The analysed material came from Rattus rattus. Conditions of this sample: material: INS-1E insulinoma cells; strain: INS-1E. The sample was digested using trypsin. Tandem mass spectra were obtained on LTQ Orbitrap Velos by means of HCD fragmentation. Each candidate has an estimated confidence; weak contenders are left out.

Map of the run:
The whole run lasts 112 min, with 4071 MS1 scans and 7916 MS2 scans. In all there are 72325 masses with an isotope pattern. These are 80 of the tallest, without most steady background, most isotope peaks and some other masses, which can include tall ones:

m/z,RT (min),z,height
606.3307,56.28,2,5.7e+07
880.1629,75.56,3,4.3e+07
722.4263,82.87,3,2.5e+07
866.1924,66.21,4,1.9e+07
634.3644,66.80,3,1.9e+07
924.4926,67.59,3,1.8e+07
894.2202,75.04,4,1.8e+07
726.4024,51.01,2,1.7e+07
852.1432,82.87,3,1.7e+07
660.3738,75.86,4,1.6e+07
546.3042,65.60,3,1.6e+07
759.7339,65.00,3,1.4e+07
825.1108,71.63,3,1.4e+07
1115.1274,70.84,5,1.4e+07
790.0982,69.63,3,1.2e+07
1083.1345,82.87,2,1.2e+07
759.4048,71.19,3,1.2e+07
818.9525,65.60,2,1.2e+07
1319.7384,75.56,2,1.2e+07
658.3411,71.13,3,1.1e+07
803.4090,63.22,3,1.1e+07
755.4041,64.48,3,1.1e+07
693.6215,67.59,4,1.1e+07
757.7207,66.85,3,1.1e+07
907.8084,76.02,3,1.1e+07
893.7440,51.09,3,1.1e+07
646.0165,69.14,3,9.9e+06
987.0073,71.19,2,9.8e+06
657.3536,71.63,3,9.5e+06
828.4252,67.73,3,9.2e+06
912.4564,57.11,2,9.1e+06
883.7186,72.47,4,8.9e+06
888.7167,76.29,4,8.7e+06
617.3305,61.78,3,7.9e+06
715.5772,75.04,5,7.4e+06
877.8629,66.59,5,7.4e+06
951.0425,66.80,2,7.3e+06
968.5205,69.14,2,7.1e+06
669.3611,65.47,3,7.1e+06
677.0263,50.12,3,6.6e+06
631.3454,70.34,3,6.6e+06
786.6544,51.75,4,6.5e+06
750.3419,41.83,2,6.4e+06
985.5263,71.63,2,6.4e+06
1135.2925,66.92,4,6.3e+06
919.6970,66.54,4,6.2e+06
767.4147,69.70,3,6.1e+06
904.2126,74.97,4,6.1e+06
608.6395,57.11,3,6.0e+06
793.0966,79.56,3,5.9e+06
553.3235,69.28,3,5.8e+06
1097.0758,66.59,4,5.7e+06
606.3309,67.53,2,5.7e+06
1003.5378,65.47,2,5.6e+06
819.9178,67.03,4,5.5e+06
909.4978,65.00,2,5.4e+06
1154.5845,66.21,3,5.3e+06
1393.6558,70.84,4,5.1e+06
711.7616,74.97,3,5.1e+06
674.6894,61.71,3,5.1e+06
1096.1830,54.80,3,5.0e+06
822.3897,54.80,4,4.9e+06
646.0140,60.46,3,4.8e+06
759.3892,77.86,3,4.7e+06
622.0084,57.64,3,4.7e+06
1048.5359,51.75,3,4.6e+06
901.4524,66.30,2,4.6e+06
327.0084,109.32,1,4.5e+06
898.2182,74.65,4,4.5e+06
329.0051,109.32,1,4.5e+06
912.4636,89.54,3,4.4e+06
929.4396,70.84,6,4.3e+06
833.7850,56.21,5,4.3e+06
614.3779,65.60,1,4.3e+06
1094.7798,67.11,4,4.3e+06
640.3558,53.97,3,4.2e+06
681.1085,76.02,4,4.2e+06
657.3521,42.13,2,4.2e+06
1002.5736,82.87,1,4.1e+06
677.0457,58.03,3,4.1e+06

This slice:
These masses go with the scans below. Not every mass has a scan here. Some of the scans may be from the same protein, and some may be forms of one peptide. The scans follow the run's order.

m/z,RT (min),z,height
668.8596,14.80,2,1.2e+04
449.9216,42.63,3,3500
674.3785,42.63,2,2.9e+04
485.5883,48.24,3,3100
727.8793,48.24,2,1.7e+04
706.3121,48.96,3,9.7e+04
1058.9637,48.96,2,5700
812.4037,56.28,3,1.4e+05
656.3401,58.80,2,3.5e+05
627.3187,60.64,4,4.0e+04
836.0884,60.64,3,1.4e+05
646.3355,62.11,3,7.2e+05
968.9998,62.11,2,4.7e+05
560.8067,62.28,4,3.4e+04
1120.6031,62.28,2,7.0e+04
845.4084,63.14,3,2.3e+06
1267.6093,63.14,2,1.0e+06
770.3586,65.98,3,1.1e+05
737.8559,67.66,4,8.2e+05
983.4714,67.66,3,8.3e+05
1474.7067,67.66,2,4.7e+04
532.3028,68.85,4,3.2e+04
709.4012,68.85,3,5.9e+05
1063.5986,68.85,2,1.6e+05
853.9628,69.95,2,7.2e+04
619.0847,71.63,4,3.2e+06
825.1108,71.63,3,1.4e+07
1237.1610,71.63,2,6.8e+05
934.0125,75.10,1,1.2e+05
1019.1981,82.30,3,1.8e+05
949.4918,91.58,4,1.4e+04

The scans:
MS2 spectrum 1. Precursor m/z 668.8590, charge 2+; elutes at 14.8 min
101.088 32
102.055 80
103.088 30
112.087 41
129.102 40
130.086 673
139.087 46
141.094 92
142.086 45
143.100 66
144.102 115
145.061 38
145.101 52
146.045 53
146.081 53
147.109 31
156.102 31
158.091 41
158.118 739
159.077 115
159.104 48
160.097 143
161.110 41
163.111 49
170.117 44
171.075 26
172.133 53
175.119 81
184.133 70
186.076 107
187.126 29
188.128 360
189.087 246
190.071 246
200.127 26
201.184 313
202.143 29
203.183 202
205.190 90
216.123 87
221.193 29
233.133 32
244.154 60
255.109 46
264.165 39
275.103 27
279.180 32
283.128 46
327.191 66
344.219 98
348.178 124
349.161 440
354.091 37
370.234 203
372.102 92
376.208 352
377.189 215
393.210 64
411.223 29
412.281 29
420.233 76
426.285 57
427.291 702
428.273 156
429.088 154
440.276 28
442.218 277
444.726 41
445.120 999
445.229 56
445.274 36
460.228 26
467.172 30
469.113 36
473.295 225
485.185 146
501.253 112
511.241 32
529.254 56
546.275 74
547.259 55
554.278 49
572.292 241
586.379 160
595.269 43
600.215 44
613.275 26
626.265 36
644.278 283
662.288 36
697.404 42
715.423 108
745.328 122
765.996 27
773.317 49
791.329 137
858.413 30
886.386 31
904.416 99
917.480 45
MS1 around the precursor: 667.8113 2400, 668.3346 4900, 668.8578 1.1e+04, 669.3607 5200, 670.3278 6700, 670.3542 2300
Fragment ions: none made
Best hit: unassigned

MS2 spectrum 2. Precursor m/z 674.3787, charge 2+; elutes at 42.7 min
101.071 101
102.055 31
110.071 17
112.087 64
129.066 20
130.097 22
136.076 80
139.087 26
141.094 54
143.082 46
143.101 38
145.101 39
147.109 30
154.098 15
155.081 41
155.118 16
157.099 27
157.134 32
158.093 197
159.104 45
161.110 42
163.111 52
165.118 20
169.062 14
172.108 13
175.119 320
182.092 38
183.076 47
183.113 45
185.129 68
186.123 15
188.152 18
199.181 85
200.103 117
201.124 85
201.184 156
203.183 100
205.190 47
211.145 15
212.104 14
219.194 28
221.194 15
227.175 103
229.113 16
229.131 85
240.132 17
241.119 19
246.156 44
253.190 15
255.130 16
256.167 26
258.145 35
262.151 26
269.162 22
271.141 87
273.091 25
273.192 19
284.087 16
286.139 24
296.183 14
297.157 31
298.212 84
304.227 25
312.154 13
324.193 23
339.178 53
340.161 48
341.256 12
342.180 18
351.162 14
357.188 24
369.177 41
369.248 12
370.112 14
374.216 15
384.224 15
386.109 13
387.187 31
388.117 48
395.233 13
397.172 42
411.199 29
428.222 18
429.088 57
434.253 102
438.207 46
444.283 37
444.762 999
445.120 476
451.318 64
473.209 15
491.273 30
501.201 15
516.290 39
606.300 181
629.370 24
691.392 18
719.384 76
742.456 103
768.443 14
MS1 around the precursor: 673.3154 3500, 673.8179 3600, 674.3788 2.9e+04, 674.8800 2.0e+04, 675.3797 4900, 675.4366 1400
Fragment ions: y1 = 175.119; y2 = 246.156; y3 = 374.216; y5 = 516.290; y6 = 629.370; y7 = 742.456; b1 = 434.253; b2 = 491.273; b3 = 606.300; b4 = 719.384; y1-NH3 = 158.093; y2-NH3 = 229.131; y3-NH3 = 357.188; y4-NH3 = 428.222; a4 = 691.392; internal LAA = 256.167; internal AAQ = 271.141; internal GDL = 286.139; internal LLA = 298.212; internal AAQA = 342.180; internal LLAA = 369.248; internal LAAQ = 384.224; imm Q = 101.071; imm E = 102.055; imm R-NH3 = 112.087
Best hit: (itraq8)-EGDLLAAQAR
P(correct): 99%
Protein: Prelamin-A/C (Lmna, P48679, Rattus norvegicus)

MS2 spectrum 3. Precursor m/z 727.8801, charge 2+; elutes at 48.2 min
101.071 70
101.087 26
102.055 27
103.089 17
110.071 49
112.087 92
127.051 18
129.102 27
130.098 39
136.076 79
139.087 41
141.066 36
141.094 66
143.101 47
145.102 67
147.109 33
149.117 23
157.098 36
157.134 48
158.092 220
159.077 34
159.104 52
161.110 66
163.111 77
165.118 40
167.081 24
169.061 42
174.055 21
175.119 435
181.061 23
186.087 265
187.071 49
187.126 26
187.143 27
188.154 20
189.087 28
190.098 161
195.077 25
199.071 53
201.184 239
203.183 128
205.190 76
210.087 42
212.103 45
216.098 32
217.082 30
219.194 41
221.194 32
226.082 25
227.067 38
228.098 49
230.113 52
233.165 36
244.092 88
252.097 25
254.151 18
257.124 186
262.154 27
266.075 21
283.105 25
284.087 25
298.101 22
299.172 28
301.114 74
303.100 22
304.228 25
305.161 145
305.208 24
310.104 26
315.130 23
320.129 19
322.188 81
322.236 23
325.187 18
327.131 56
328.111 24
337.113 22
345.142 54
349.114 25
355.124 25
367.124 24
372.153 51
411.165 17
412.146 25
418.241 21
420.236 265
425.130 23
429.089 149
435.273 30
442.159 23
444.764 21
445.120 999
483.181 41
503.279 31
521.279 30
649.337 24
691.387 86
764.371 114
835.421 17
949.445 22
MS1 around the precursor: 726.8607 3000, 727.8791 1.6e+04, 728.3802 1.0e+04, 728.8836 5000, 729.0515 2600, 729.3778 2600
Fragment ions: y1 = 175.119; y2 = 322.188; y3 = 435.273; y6 = 691.387; b1 = 420.236; b2 = 521.279; b3 = 649.337; b4 = 764.371; b5 = 835.421; b6 = 949.445; y1-NH3 = 158.092; y2-NH3 = 305.161; y3-NH3 = 418.241; b2-H2O = 503.279; internal ANA = 257.124; internal NAI = 299.172; internal DAN = 301.114; internal QDA = 315.130; internal TQD-H2O = 327.131; internal TQD = 345.142; internal DANA = 372.153; imm Q = 101.071; imm R-NH3 = 112.087; tag ion = 305.208
Best hit: (itraq8)-DTQDANAIFR
P(correct): 99%
Protein: Ras GTPase-activating protein 2 (Rasa2, Q63713, Rattus norvegicus)

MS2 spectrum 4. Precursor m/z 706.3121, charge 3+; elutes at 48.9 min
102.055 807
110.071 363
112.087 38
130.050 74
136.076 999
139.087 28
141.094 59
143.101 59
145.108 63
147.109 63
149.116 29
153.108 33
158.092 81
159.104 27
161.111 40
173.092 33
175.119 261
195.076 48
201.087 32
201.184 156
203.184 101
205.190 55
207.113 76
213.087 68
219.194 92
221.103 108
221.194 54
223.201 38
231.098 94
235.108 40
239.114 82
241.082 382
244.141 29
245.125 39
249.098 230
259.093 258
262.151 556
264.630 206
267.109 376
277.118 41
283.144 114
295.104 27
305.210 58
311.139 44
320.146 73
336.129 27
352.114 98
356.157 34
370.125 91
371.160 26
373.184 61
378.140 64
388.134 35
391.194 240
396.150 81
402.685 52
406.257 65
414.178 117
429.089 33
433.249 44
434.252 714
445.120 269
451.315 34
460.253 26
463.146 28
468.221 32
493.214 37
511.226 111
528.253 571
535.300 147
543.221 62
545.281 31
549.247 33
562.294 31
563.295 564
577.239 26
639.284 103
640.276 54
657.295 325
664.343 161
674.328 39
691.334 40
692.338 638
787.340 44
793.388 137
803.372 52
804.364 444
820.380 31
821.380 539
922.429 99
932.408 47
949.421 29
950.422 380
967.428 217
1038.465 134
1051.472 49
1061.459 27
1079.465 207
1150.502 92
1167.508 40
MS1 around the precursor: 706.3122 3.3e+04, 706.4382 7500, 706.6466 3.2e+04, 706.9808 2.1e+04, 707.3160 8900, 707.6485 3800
Fragment ions: y1 = 175.119; y2 = 262.151; y3 = 391.194; y4 = 528.253; y4++ = 264.630; y5 = 657.295; y6 = 804.364; y6++ = 402.685; y7 = 967.428; y8 = 1038.465; y9 = 1167.508; b1 = 434.252; b2 = 563.295; b3 = 692.338; b4 = 821.380; b5 = 950.422; b6 = 1079.465; b7 = 1150.502; y1-NH3 = 158.092; y2-H2O = 244.141; y2-NH3 = 245.125; y3-H2O = 373.184; y4-NH3 = 511.226; y5-H2O = 639.284; y5-H2O++ = 320.146; y6-NH3 = 787.340; y7-H2O = 949.421; b3-H2O = 674.328; b4-H2O = 803.372; b5-H2O = 932.408; b6-H2O = 1061.459; a1 = 406.257; a2 = 535.300; a3 = 664.343; a4 = 793.388; a5 = 922.429; a6 = 1051.472; internal EA-CO = 173.092; internal EA = 201.087; internal AY-CO = 207.113; internal EE-CO = 231.098; internal AY = 235.108; internal EH-CO = 239.114; internal EE-H2O = 241.082; internal EH-H2O = 249.098; internal EE = 259.093; internal EH = 267.109; internal FE = 277.118; internal YF-CO = 283.144; internal YF = 311.139; internal EEE-H2O = 370.125; internal EHE-H2O = 378.140; internal EEE = 388.134; internal EHE = 396.150; internal FEH = 414.178; internal FEHE = 543.221; internal YFEH = 577.239; imm E = 102.055; imm H = 110.071; imm R-NH3 = 112.087; imm Y = 136.076; tag ion = 305.210
Best hit: (itraq8)-EEEEEEAYFEHESR
P(correct): 99%
Protein: PNMA family member 2 (Pnma2, D4A068, Rattus norvegicus)

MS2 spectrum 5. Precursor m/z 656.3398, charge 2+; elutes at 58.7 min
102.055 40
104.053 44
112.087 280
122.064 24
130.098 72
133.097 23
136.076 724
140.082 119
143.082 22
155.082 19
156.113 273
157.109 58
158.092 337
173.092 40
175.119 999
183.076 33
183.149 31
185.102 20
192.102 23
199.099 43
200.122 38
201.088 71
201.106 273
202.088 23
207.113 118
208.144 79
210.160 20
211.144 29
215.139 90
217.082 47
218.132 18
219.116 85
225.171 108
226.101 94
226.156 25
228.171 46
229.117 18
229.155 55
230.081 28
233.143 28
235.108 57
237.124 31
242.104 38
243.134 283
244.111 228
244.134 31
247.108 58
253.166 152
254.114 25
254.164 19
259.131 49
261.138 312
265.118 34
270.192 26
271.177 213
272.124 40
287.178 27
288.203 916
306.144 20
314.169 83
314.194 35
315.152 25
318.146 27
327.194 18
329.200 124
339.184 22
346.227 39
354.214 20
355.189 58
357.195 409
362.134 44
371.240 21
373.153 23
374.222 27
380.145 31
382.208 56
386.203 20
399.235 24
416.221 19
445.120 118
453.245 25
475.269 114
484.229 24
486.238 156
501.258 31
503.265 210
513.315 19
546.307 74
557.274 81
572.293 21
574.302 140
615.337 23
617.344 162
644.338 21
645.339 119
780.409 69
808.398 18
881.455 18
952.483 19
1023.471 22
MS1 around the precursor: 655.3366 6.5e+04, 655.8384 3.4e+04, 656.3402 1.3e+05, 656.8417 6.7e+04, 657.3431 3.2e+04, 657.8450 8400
Fragment ions: none made
Best hit: not identified

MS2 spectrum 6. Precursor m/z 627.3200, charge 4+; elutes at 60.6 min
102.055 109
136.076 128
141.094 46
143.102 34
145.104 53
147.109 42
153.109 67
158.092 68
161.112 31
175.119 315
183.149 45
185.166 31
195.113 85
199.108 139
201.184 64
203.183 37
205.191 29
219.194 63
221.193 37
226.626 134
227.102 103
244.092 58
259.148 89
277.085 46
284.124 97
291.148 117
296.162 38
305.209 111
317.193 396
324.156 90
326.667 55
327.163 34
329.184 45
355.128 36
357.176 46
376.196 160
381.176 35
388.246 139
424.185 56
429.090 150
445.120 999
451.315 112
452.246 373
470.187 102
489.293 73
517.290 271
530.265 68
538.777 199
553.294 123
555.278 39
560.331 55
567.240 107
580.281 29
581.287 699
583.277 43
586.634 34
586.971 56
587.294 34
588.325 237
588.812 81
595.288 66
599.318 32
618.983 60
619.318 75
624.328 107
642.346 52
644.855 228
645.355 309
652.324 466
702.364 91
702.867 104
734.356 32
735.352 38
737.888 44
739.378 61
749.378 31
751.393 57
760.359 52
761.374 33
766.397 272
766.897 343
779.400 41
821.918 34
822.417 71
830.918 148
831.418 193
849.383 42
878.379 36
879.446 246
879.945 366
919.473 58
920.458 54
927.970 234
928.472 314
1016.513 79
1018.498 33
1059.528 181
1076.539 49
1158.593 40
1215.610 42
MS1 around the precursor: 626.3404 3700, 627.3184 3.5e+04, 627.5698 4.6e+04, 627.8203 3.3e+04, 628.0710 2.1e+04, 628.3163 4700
Fragment ions: y1 = 175.119; y3 = 317.193; y5 = 595.288; y6 = 751.393; y6++ = 376.196; y9 = 1076.539; y9++ = 538.777; y11++ = 644.855; y12++ = 702.364; y13++ = 737.888; y14++ = 766.397; y15++ = 830.918; y16++ = 879.446; y16+++ = 586.634; y17++ = 927.970; y17+++ = 618.983; b1 = 452.246; b2 = 581.287; b3 = 652.324; b4 = 749.378; y1-NH3 = 158.092; y6-NH3 = 734.356; y7-NH3 = 849.383; y9-NH3 = 1059.528; y9-NH3++ = 530.265; y10-NH3 = 1158.593; y15-H2O++ = 821.918; y15-NH3++ = 822.417; y17-NH3++ = 919.473; b2-CH4SO = 517.290; b3-CH4SO = 588.325; a2 = 553.294; a3 = 624.328; internal PP = 195.113; internal PE-CO = 199.108; internal PE = 227.102; internal GAD = 244.092; internal PEG = 284.124; internal PPE = 324.156; internal GADL = 357.176; internal PPEG = 381.176; internal PEGAD = 470.187; internal PPEGAD = 567.240; internal PEGADL = 583.277; internal PLDRYD = 760.359; imm E = 102.055; imm Y = 136.076; tag ion = 305.209; y16+++ iso1 = 586.971; y17+++ iso1 = 619.318; y11++ iso1 = 645.355; y12++ iso1 = 702.867; internal PLDRYD iso1 = 761.374; y14++ iso1 = 766.897; y15++ iso1 = 831.418; y16++ iso1 = 879.945; y17++ iso1 = 928.472
Best hit: (itraq8)-M(ox)EAPPEGADLVPLDRYDAAR
P(correct): 99%
Protein: Calmodulin-regulated spectrin-associated protein 1 (Camsap1, D3Z8E6, Rattus norvegicus)

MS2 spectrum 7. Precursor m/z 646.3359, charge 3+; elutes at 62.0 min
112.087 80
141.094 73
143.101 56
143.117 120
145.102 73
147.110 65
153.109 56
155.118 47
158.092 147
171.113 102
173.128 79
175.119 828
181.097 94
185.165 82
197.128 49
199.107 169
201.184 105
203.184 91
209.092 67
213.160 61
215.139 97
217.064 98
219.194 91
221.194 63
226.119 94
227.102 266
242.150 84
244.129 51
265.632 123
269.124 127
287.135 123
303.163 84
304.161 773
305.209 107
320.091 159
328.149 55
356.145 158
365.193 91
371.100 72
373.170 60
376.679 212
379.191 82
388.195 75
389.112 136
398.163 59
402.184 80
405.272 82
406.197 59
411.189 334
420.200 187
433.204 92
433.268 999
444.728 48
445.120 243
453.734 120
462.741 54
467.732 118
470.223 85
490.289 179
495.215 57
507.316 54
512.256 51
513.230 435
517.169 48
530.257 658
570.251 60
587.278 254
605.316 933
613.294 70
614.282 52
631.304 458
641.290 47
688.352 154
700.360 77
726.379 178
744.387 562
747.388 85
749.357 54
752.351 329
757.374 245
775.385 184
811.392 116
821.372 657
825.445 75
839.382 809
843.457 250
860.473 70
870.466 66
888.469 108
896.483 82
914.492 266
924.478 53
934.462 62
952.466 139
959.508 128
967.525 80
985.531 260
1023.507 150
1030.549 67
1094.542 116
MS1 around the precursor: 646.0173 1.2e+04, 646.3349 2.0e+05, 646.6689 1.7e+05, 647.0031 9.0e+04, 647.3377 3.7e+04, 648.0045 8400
Fragment ions: y1 = 175.119; y2 = 304.161; y3 = 433.204; y4 = 530.257; y4++ = 265.632; y5 = 631.304; y6 = 744.387; y7 = 843.457; y8 = 914.492; y9 = 985.531; b1 = 433.268; b2 = 490.289; b3 = 605.316; b4 = 752.351; b5 = 839.382; b6 = 952.466; b7 = 1023.507; b8 = 1094.542; y1-NH3 = 158.092; y2-NH3 = 287.135; y4-NH3 = 513.230; y5-H2O = 613.294; y5-NH3 = 614.282; y6-H2O = 726.379; y7-H2O = 825.445; y8-H2O = 896.483; y9-H2O = 967.525; b4-CH4SO = 688.352; b5-CH4SO = 775.385; b5-H2O = 821.372; b6-CH4SO = 888.469; b6-H2O = 934.462; b7-CH4SO = 959.508; b8-CH4SO = 1030.549; a1 = 405.272; a5 = 811.392; a6 = 924.478; internal AV-CO = 143.117; internal AV = 171.113; internal TP-H2O = 181.097; internal VL-CO = 185.165; internal LT-H2O = 197.128; internal TP = 199.107; internal PE-H2O = 209.092; internal VL = 213.160; internal LT = 215.139; internal PE = 227.102; internal AAV = 242.150; internal GDM(ox) = 320.091; internal TPE = 328.149; internal PEE = 356.145; imm R-NH3 = 112.087; tag ion = 305.209
Best hit: (itraq8)-QGDM(ox)SLAAVLTPEER
P(correct): 99%
Protein: RCG25289 (Epm2aip1, A6I3J2, Rattus norvegicus)

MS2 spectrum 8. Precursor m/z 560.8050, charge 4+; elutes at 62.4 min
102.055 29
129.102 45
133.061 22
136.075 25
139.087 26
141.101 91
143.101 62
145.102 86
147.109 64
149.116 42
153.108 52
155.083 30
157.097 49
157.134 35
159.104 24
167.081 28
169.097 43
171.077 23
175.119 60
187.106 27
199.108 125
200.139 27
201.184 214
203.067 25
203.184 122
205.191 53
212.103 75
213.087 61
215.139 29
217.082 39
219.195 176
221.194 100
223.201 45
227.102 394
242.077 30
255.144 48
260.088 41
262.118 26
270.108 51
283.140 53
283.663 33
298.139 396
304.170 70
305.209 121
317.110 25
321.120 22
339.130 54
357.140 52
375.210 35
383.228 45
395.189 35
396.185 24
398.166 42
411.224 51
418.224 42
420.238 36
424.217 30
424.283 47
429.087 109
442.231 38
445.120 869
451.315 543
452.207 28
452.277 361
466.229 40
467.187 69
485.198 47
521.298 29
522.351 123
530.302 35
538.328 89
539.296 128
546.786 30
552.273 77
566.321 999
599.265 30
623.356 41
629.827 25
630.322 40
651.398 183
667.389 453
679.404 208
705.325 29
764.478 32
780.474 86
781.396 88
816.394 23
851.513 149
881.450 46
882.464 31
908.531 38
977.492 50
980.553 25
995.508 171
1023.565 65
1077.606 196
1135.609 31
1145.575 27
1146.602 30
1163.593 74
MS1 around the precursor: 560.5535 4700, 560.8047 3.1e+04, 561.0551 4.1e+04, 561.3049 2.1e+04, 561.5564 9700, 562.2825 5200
Fragment ions: y1 = 451.315; y3 = 667.389; y4 = 780.474; y5 = 851.513; y6 = 980.553; y7 = 1077.606; y7++ = 539.296; y9++ = 623.356; y13++ = 781.396; b1 = 452.277; b2 = 566.321; b3 = 679.404; b5 = 881.450; b7 = 995.508; b9 = 1163.593; y7-H2O++ = 530.302; b7-H2O = 977.492; b9-H2O = 1145.575; a1 = 424.283; a2 = 538.328; a3 = 651.398; a9 = 1135.609; internal PA-CO = 141.101; internal GP = 155.083; internal PA = 169.097; internal PE-CO = 199.108; internal SN(deam) = 203.067; internal GGP = 212.103; internal IT = 215.139; internal TD = 217.082; internal PE = 227.102; internal SN(deam)G-H2O = 242.077; internal SN(deam)G = 260.088; internal GGPA = 283.140; internal APE = 298.139; internal SN(deam)GG = 317.110; internal PAPE = 395.189; internal PEAI = 411.224; internal PAPEA = 466.229; imm E = 102.055; tag ion = 305.209; b5 iso1 = 882.464
Best hit: (itraq8)-FNISN(deam)GGPAPEAITDK(itraq8)
P(correct): 90%
Protein: Phosphoglucomutase-1 (Pgm1, P38652, Rattus norvegicus)

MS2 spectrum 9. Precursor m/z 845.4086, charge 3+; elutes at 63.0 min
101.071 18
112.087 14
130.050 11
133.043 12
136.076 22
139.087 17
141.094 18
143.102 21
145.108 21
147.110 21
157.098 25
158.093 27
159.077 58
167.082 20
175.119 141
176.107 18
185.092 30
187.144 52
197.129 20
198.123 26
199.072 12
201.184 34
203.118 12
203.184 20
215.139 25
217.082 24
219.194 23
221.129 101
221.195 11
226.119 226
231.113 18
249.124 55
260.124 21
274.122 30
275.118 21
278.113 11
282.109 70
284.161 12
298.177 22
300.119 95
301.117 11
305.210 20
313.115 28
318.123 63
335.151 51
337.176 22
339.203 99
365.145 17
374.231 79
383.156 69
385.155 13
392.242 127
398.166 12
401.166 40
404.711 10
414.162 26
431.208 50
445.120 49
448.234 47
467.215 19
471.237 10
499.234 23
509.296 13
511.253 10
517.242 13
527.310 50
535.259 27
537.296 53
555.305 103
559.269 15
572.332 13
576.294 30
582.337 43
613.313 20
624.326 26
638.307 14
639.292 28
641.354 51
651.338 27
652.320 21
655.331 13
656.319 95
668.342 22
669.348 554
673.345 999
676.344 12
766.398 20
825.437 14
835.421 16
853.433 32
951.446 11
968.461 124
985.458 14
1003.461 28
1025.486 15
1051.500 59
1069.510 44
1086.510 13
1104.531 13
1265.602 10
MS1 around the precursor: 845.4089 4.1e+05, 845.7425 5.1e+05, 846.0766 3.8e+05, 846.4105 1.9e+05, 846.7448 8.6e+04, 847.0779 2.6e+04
Fragment ions: y1 = 175.119; y2 = 335.151; y3 = 448.234; y4 = 576.294; y5 = 673.345; y5++ = 337.176; y9 = 1003.461; b1 = 392.242; b2 = 555.305; b3 = 669.348; b4 = 766.398; b5 = 853.433; b6 = 968.461; b7 = 1069.510; y1-NH3 = 158.093; y2-NH3 = 318.123; y3-NH3 = 431.208; y4-NH3 = 559.269; y5-NH3 = 656.319; y9-H2O = 985.458; y10-H2O = 1086.510; b2-H2O = 537.296; b3-H2O = 651.338; b3-NH3 = 652.320; b5-H2O = 835.421; b6-NH3 = 951.446; b7-H2O = 1051.500; a2 = 527.310; a3 = 641.354; a5 = 825.437; internal PS-CO = 157.098; internal TG = 159.077; internal PS-H2O = 167.082; internal PS = 185.092; internal TI-CO = 187.144; internal TI-H2O = 197.129; internal PQ-CO = 198.123; internal DT-H2O = 199.072; internal TI = 215.139; internal DT = 217.082; internal TF-CO = 221.129; internal PQ = 226.119; internal TF-H2O = 231.113; internal TF = 249.124; internal TGT = 260.124; internal LC(cam) = 274.122; internal YN = 278.113; internal PSD-H2O = 282.109; internal PSD = 300.119; internal PQL = 339.203; internal GDPQ = 398.166; internal PSDT = 401.166; internal NPSD = 414.162; internal PQLC(cam) = 499.234; imm Q = 101.071; imm R-NH3 = 112.087; imm C(cam) = 133.043; imm Y = 136.076; tag ion = 305.210; internal PSD iso1 = 301.117
Best hit: (itraq8)-SYNPSDTITFTGTGDPQLC(cam)R
P(correct): 99%
Protein: Ectonucleoside triphosphate diphosphohydrolase 3 (Entpd3, A0A0G2K5S7, Rattus norvegicus)

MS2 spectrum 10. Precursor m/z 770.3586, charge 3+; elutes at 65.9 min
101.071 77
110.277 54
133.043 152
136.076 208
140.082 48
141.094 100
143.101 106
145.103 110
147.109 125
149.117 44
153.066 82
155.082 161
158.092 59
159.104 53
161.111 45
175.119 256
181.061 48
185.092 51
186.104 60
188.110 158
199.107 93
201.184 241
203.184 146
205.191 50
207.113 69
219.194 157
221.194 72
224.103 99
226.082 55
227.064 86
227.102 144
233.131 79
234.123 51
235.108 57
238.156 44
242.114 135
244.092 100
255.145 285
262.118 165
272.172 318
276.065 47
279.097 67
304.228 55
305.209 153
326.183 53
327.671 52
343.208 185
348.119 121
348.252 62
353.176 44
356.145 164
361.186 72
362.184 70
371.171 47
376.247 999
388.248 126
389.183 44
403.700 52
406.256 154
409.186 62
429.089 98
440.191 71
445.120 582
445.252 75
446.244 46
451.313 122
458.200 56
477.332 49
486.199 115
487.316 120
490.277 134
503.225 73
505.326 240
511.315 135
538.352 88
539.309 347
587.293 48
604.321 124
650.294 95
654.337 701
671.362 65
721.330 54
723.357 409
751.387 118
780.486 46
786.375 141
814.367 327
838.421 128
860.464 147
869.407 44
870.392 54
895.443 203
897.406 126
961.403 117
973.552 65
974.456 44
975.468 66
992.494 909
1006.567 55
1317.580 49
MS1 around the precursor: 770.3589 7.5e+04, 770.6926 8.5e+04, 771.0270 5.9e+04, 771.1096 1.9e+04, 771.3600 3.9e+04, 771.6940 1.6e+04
Fragment ions: y1 = 175.119; y2 = 272.172; y3 = 343.208; y4 = 490.277; y5 = 604.321; y6 = 751.387; y7 = 838.421; y8 = 895.443; y9 = 992.494; b1 = 376.247; b2 = 539.309; b3 = 654.337; b4 = 814.367; b5 = 961.403; b8 = 1317.580; y1-NH3 = 158.092; y2-NH3 = 255.145; y3-NH3 = 326.183; y5-NH3 = 587.293; y9-NH3 = 975.468; b5-CH4SO = 897.406; a1 = 348.252; a2 = 511.315; a4 = 786.375; internal PG = 155.082; internal SF-CO = 207.113; internal PGS-H2O = 224.103; internal FN-CO = 234.123; internal SF = 235.108; internal PGS = 242.114; internal QD = 244.092; internal FN = 262.118; internal DC(cam) = 276.065; internal YD = 279.097; internal M(ox)LQ = 389.183; internal FNF = 409.186; internal PGSFN = 503.225; internal PGSFNF = 650.294; imm Q = 101.071; imm C(cam) = 133.043; imm Y = 136.076; tag ion = 305.209
Best hit: (itraq8)-AYDC(cam)M(ox)LQDPGSFNFAPR
P(correct): 99%
Protein: Supervillin (Svil, A0A8I6GFU3, Rattus norvegicus)

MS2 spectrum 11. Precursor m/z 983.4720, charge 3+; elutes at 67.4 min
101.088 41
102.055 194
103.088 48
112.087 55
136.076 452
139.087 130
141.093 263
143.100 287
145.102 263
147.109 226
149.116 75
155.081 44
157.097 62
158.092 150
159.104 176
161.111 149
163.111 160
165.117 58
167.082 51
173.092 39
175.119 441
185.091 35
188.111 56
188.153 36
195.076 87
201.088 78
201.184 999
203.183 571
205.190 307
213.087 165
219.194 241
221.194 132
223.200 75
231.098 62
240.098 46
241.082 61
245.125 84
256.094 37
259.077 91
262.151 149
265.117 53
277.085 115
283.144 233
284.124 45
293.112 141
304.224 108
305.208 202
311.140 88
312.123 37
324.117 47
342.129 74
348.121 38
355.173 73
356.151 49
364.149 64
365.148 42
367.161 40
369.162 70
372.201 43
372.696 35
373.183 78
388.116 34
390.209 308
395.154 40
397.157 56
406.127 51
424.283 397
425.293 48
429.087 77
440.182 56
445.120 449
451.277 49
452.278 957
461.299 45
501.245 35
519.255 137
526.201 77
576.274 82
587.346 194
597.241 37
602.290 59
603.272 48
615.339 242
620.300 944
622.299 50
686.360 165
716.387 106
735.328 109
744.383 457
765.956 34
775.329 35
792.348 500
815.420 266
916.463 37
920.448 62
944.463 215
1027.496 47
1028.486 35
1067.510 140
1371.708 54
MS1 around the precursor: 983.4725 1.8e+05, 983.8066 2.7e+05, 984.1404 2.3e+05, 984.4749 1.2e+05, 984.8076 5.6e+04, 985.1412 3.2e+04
Fragment ions: y1 = 175.119; y2 = 262.151; y3 = 390.209; y4 = 519.255; y5 = 620.300; y6 = 735.328; y7 = 792.348; y9 = 1371.708; y9++ = 686.360; y15++ = 1067.510; b1 = 452.278; b2 = 615.339; b3 = 744.383; b4 = 815.420; b5 = 944.463; y1-NH3 = 158.092; y2-NH3 = 245.125; y3-H2O = 372.201; y3-NH3 = 373.183; y4-H2O = 501.245; y5-H2O = 602.290; y5-NH3 = 603.272; y7-NH3 = 775.329; y13-H2O++ = 920.448; b6-CH4SO = 1027.496; a1 = 424.283; a2 = 587.346; a3 = 716.387; a5 = 916.463; internal EA-CO = 173.092; internal EA = 201.088; internal TE-H2O = 213.087; internal TE = 231.098; internal EM(ox)-H2O = 259.077; internal YE-CO = 265.117; internal EM(ox) = 277.085; internal YE = 293.112; internal AEM(ox) = 348.121; internal YEA = 364.149; internal EM(ox)E-H2O = 388.116; internal EM(ox)E = 406.127; imm E = 102.055; imm R-NH3 = 112.087; imm Y = 136.076; tag ion = 305.208; a1 iso1 = 425.293; b6-CH4SO iso1 = 1028.486
Best hit: (itraq8)-FYEAEM(ox)EELDFK(itraq8)GDTEQSR
P(correct): 99%
Protein: Serpin B6 (Serpinb6a, A0ABK0LM84, Rattus norvegicus)

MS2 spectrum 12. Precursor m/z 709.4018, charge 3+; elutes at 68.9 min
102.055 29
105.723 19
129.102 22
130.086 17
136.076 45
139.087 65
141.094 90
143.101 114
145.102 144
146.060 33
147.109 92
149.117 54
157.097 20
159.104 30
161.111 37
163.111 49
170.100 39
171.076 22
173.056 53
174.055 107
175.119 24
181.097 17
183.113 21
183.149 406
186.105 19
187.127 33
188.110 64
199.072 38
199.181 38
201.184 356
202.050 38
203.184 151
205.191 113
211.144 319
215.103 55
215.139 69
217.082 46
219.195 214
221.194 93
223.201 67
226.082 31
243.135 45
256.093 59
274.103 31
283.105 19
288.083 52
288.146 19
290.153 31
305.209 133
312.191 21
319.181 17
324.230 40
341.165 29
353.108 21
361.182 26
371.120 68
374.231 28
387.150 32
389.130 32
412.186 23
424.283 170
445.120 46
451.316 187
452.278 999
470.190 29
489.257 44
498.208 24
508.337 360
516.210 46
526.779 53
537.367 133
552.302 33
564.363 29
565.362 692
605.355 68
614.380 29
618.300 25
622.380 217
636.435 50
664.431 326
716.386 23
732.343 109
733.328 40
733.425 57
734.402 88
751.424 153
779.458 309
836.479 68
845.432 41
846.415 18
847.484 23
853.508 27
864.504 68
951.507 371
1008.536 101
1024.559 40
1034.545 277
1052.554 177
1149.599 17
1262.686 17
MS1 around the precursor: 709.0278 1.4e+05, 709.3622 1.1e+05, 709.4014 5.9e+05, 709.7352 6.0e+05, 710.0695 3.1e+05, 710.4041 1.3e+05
Fragment ions: y1 = 451.316; y2 = 508.337; y3 = 622.380; y4 = 751.424; y5 = 864.504; b1 = 452.278; b2 = 565.362; b3 = 664.431; b4 = 779.458; b5 = 836.479; b6 = 951.507; b7 = 1052.554; b8 = 1149.599; b9 = 1262.686; y3-NH3 = 605.355; y4-NH3 = 734.402; y5-NH3 = 847.484; b7-H2O = 1034.545; a1 = 424.283; a2 = 537.367; a3 = 636.435; a7 = 1024.559; internal DG = 173.056; internal PL-CO = 183.149; internal DT-H2O = 199.072; internal PL = 211.144; internal VD = 215.103; internal IE-CO = 215.139; internal DT = 217.082; internal IE = 243.135; internal GDT-H2O = 256.093; internal GDT = 274.103; internal DGD = 288.083; internal TPL = 312.191; internal PLI = 324.230; internal VDGD = 387.150; internal DGDT = 389.130; imm E = 102.055; tag ion = 305.209
Best hit: (itraq8)-FIVDGDTPLIENGK(itraq8)
P(correct): 99%
Protein: Unconventional myosin-Id (Myo1d, Q63357, Rattus norvegicus)

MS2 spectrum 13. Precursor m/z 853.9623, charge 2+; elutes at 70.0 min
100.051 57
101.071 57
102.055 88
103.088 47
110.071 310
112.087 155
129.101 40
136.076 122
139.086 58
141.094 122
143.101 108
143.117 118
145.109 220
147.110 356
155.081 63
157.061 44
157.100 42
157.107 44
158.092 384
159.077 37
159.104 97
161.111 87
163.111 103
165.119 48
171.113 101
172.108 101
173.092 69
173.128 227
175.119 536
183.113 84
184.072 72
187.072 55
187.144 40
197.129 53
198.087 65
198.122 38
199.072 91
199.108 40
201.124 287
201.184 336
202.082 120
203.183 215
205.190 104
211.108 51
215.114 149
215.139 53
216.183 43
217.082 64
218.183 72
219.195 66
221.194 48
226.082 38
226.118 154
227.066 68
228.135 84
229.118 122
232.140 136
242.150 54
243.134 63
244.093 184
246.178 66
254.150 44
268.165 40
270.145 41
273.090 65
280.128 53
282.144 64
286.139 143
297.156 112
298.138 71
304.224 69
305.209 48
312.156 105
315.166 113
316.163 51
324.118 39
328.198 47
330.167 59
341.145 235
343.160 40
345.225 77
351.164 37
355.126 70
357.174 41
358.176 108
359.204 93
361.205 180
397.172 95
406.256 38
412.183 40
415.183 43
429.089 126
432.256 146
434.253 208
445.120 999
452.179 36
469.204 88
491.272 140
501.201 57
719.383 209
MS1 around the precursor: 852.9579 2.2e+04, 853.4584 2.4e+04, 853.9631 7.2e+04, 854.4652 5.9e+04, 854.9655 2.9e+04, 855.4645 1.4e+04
Fragment ions: y1 = 175.119; y2 = 232.140; y3 = 345.225; y4 = 432.256; b1 = 434.253; b2 = 491.272; b4 = 719.383; y1-H2O = 157.107; y1-NH3 = 158.092; y2-NH3 = 215.114; y3-NH3 = 328.198; a1 = 406.256; imm E = 102.055; imm R-NH3 = 112.087; tag ion = 305.209
Best hit: (itraq8)-EGLDINSLESLGR
P(correct): 99%
Protein: Calsyntenin-2 (Clstn2, Q8VDA1, Rattus norvegicus)

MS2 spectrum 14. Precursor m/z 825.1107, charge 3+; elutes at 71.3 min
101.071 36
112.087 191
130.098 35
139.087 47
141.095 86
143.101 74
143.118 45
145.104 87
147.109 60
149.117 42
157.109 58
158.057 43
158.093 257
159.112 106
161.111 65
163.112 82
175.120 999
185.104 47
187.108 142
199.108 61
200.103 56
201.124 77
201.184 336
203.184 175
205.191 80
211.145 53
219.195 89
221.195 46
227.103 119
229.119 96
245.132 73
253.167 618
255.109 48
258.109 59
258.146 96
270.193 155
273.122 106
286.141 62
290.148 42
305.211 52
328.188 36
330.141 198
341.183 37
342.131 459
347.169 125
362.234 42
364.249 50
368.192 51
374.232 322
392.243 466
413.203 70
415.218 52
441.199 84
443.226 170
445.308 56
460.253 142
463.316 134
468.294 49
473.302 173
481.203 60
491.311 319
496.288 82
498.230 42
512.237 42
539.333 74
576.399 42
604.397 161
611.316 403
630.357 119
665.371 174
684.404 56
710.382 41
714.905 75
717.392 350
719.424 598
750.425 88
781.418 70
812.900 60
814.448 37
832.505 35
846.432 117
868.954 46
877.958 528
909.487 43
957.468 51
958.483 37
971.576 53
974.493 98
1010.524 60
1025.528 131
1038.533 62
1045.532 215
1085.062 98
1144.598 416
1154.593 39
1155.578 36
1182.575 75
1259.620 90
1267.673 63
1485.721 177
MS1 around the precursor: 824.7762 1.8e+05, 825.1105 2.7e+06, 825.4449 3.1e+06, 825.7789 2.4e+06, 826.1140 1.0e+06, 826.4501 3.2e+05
Fragment ions: y1 = 175.120; y2 = 290.148; y3 = 347.169; y4 = 460.253; y6 = 630.357; y7 = 717.392; y8 = 846.432; y9 = 974.493; y10 = 1045.532; y11 = 1144.598; y12 = 1259.620; y14 = 1485.721; y16++ = 877.958; b1 = 392.243; b2 = 491.311; b3 = 604.397; b4 = 719.424; b5 = 832.505; b9++ = 665.371; b10++ = 714.905; b11++ = 750.425; b12++ = 814.448; y1-H2O = 157.109; y1-NH3 = 158.093; y2-NH3 = 273.122; y3-NH3 = 330.141; y4-NH3 = 443.226; y9-NH3 = 957.468; y15-NH3++ = 812.900; y16-H2O++ = 868.954; b2-H2O = 473.302; b6-NH3 = 971.576; a1 = 364.249; a2 = 463.316; a3 = 576.399; internal PE-CO = 199.108; internal AQ = 200.103; internal ID-CO = 201.124; internal PE = 227.103; internal ID = 229.119; internal QE = 258.109; internal SGI = 258.146; internal LR = 270.193; internal DVA = 286.141; internal VID = 328.188; internal PED = 342.131; internal PEDV = 441.199; internal LRPE = 496.288; internal RPED = 498.230; internal PEDVA = 512.237; imm Q = 101.071; imm R-NH3 = 112.087; tag ion = 305.211; y9-NH3 iso1 = 958.483
Best hit: (itraq8)-SVIDLRPEDVAQESGILGDR
P(correct): 99%
Protein: Synaptotagmin-like protein 4 (Sytl4, Q8VHQ7, Rattus norvegicus)

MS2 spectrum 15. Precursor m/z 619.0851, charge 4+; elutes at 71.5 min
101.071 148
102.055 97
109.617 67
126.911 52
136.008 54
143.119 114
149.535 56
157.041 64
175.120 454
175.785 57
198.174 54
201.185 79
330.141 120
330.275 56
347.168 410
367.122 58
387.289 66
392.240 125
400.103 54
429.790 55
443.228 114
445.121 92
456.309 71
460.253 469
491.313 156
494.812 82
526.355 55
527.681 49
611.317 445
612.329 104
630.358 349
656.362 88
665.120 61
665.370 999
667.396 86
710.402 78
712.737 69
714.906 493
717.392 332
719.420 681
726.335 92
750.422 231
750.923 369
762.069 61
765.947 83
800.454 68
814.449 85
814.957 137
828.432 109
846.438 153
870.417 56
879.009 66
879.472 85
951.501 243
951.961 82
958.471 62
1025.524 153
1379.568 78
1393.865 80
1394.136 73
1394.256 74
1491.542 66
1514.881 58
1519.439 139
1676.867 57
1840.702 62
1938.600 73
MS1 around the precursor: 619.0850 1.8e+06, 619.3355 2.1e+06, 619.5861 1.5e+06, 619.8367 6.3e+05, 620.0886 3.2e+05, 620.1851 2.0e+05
Same neutral mass as scan 14, at another charge and at about the same time. Shared peaks include that scan's b11++, b12++, y1, y3, y4, y6, y7 and y8.
Fragment ions: y1 = 175.120; y3 = 347.168; y4 = 460.253; y6 = 630.358; y7 = 717.392; y8 = 846.438; b1 = 392.240; b2 = 491.313; b4 = 719.420; b6++ = 494.812; b9++ = 665.370; b10++ = 714.906; b11++ = 750.422; b12++ = 814.449; y3-NH3 = 330.141; y4-NH3 = 443.228; y8-H2O = 828.432; b9-H2O++ = 656.362; imm Q = 101.071; imm E = 102.055; b11++ iso1 = 750.923; b12++ iso1 = 814.957
Best hit: (itraq8)-SVIDLRPEDVAQESGILGDR
P(correct): 99%
Protein: Synaptotagmin-like protein 4 (Sytl4, Q8VHQ7, Rattus norvegicus)

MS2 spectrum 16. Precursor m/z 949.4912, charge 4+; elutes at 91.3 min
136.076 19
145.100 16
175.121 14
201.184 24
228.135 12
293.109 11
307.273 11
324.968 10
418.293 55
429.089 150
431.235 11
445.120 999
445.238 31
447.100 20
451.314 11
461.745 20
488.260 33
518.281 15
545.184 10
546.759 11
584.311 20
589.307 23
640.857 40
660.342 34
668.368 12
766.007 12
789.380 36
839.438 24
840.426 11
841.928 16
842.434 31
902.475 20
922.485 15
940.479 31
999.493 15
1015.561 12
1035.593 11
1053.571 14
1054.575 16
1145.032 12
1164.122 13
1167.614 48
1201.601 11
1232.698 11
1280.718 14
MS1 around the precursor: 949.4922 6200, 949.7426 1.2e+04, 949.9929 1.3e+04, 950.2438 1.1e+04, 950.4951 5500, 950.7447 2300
Fragment ions: y1 = 175.121; y5 = 431.235; y6 = 488.260; y7 = 589.307; y8 = 660.342; y9 = 789.380; y10 = 902.475; y11 = 1015.561; y18++ = 841.928; y23++ = 1145.032; y24++ = 1201.601; b1 = 418.293; b4 = 839.438; b5 = 940.479; b6 = 1053.571; b7 = 1167.614; b8 = 1280.718; b5-H2O = 922.485; b6-H2O = 1035.593; imm Y = 136.076; y18++ iso1 = 842.434; b6 iso1 = 1054.575
Best hit: (itraq8)-IYEETLNILLYEAQDGRGPDNALLEATGGAAGR
P(correct): 99%
Protein: BTB/POZ domain-containing adapter for CUL3-mediated RhoA degradation protein 3 (Kctd10, Q7TPL3, Rattus norvegicus)

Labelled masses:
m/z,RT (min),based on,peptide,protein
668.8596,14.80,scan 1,not assigned,-
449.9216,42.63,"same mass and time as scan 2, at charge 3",(itraq8)-EGDLLAAQAR,Lmna
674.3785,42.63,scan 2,(itraq8)-EGDLLAAQAR,Lmna
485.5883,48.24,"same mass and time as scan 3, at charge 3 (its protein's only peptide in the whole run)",(itraq8)-DTQDANAIFR,Rasa2 (rests on one peptide)
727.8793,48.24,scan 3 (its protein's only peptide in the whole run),(itraq8)-DTQDANAIFR,Rasa2 (rests on one peptide)
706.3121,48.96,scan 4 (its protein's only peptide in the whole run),(itraq8)-EEEEEEAYFEHESR,Pnma2 (rests on one peptide)
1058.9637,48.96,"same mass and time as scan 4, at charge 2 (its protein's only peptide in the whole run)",(itraq8)-EEEEEEAYFEHESR,Pnma2 (rests on one peptide)
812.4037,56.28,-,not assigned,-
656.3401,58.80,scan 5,not assigned,-
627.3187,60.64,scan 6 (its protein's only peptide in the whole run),(itraq8)-M(ox)EAPPEGADLVPLDRYDAAR,Camsap1 (rests on one peptide)
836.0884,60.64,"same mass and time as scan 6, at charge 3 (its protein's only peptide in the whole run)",(itraq8)-M(ox)EAPPEGADLVPLDRYDAAR,Camsap1 (rests on one peptide)
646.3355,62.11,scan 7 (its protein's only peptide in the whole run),(itraq8)-QGDM(ox)SLAAVLTPEER,Epm2aip1 (rests on one peptide)
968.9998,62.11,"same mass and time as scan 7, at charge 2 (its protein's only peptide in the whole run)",(itraq8)-QGDM(ox)SLAAVLTPEER,Epm2aip1 (rests on one peptide)
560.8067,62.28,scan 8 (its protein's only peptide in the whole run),(itraq8)-FNISN(deam)GGPAPEAITDK(itraq8),Pgm1 (rests on one peptide)
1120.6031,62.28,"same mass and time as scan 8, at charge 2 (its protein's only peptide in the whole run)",(itraq8)-FNISN(deam)GGPAPEAITDK(itraq8),Pgm1 (rests on one peptide)
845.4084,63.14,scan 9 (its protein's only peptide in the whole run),(itraq8)-SYNPSDTITFTGTGDPQLC(cam)R,Entpd3 (rests on one peptide)
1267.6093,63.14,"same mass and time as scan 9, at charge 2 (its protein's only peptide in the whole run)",(itraq8)-SYNPSDTITFTGTGDPQLC(cam)R,Entpd3 (rests on one peptide)
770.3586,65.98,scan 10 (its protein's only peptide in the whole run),(itraq8)-AYDC(cam)M(ox)LQDPGSFNFAPR,Svil (rests on one peptide)
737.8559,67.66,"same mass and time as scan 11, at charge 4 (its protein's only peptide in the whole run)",(itraq8)-FYEAEM(ox)EELDFK(itraq8)GDTEQSR,Serpinb6a (rests on one peptide)
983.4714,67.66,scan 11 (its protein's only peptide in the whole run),(itraq8)-FYEAEM(ox)EELDFK(itraq8)GDTEQSR,Serpinb6a (rests on one peptide)
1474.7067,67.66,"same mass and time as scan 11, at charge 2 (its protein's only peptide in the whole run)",(itraq8)-FYEAEM(ox)EELDFK(itraq8)GDTEQSR,Serpinb6a (rests on one peptide)
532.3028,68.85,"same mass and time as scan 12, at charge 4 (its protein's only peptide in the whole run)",(itraq8)-FIVDGDTPLIENGK(itraq8),Myo1d (rests on one peptide)
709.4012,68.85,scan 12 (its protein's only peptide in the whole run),(itraq8)-FIVDGDTPLIENGK(itraq8),Myo1d (rests on one peptide)
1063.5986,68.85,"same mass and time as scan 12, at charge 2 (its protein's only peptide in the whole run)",(itraq8)-FIVDGDTPLIENGK(itraq8),Myo1d (rests on one peptide)
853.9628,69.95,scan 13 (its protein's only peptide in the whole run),(itraq8)-EGLDINSLESLGR,Clstn2 (rests on one peptide)
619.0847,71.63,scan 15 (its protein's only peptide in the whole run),(itraq8)-SVIDLRPEDVAQESGILGDR,Sytl4 (rests on one peptide)
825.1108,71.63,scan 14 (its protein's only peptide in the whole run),(itraq8)-SVIDLRPEDVAQESGILGDR,Sytl4 (rests on one peptide)
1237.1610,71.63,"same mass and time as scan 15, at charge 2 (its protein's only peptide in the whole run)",(itraq8)-SVIDLRPEDVAQESGILGDR,Sytl4 (rests on one peptide)
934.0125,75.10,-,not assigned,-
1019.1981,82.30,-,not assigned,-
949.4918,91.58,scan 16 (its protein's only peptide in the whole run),(itraq8)-IYEETLNILLYEAQDGRGPDNALLEATGGAAGR,Kctd10 (rests on one peptide)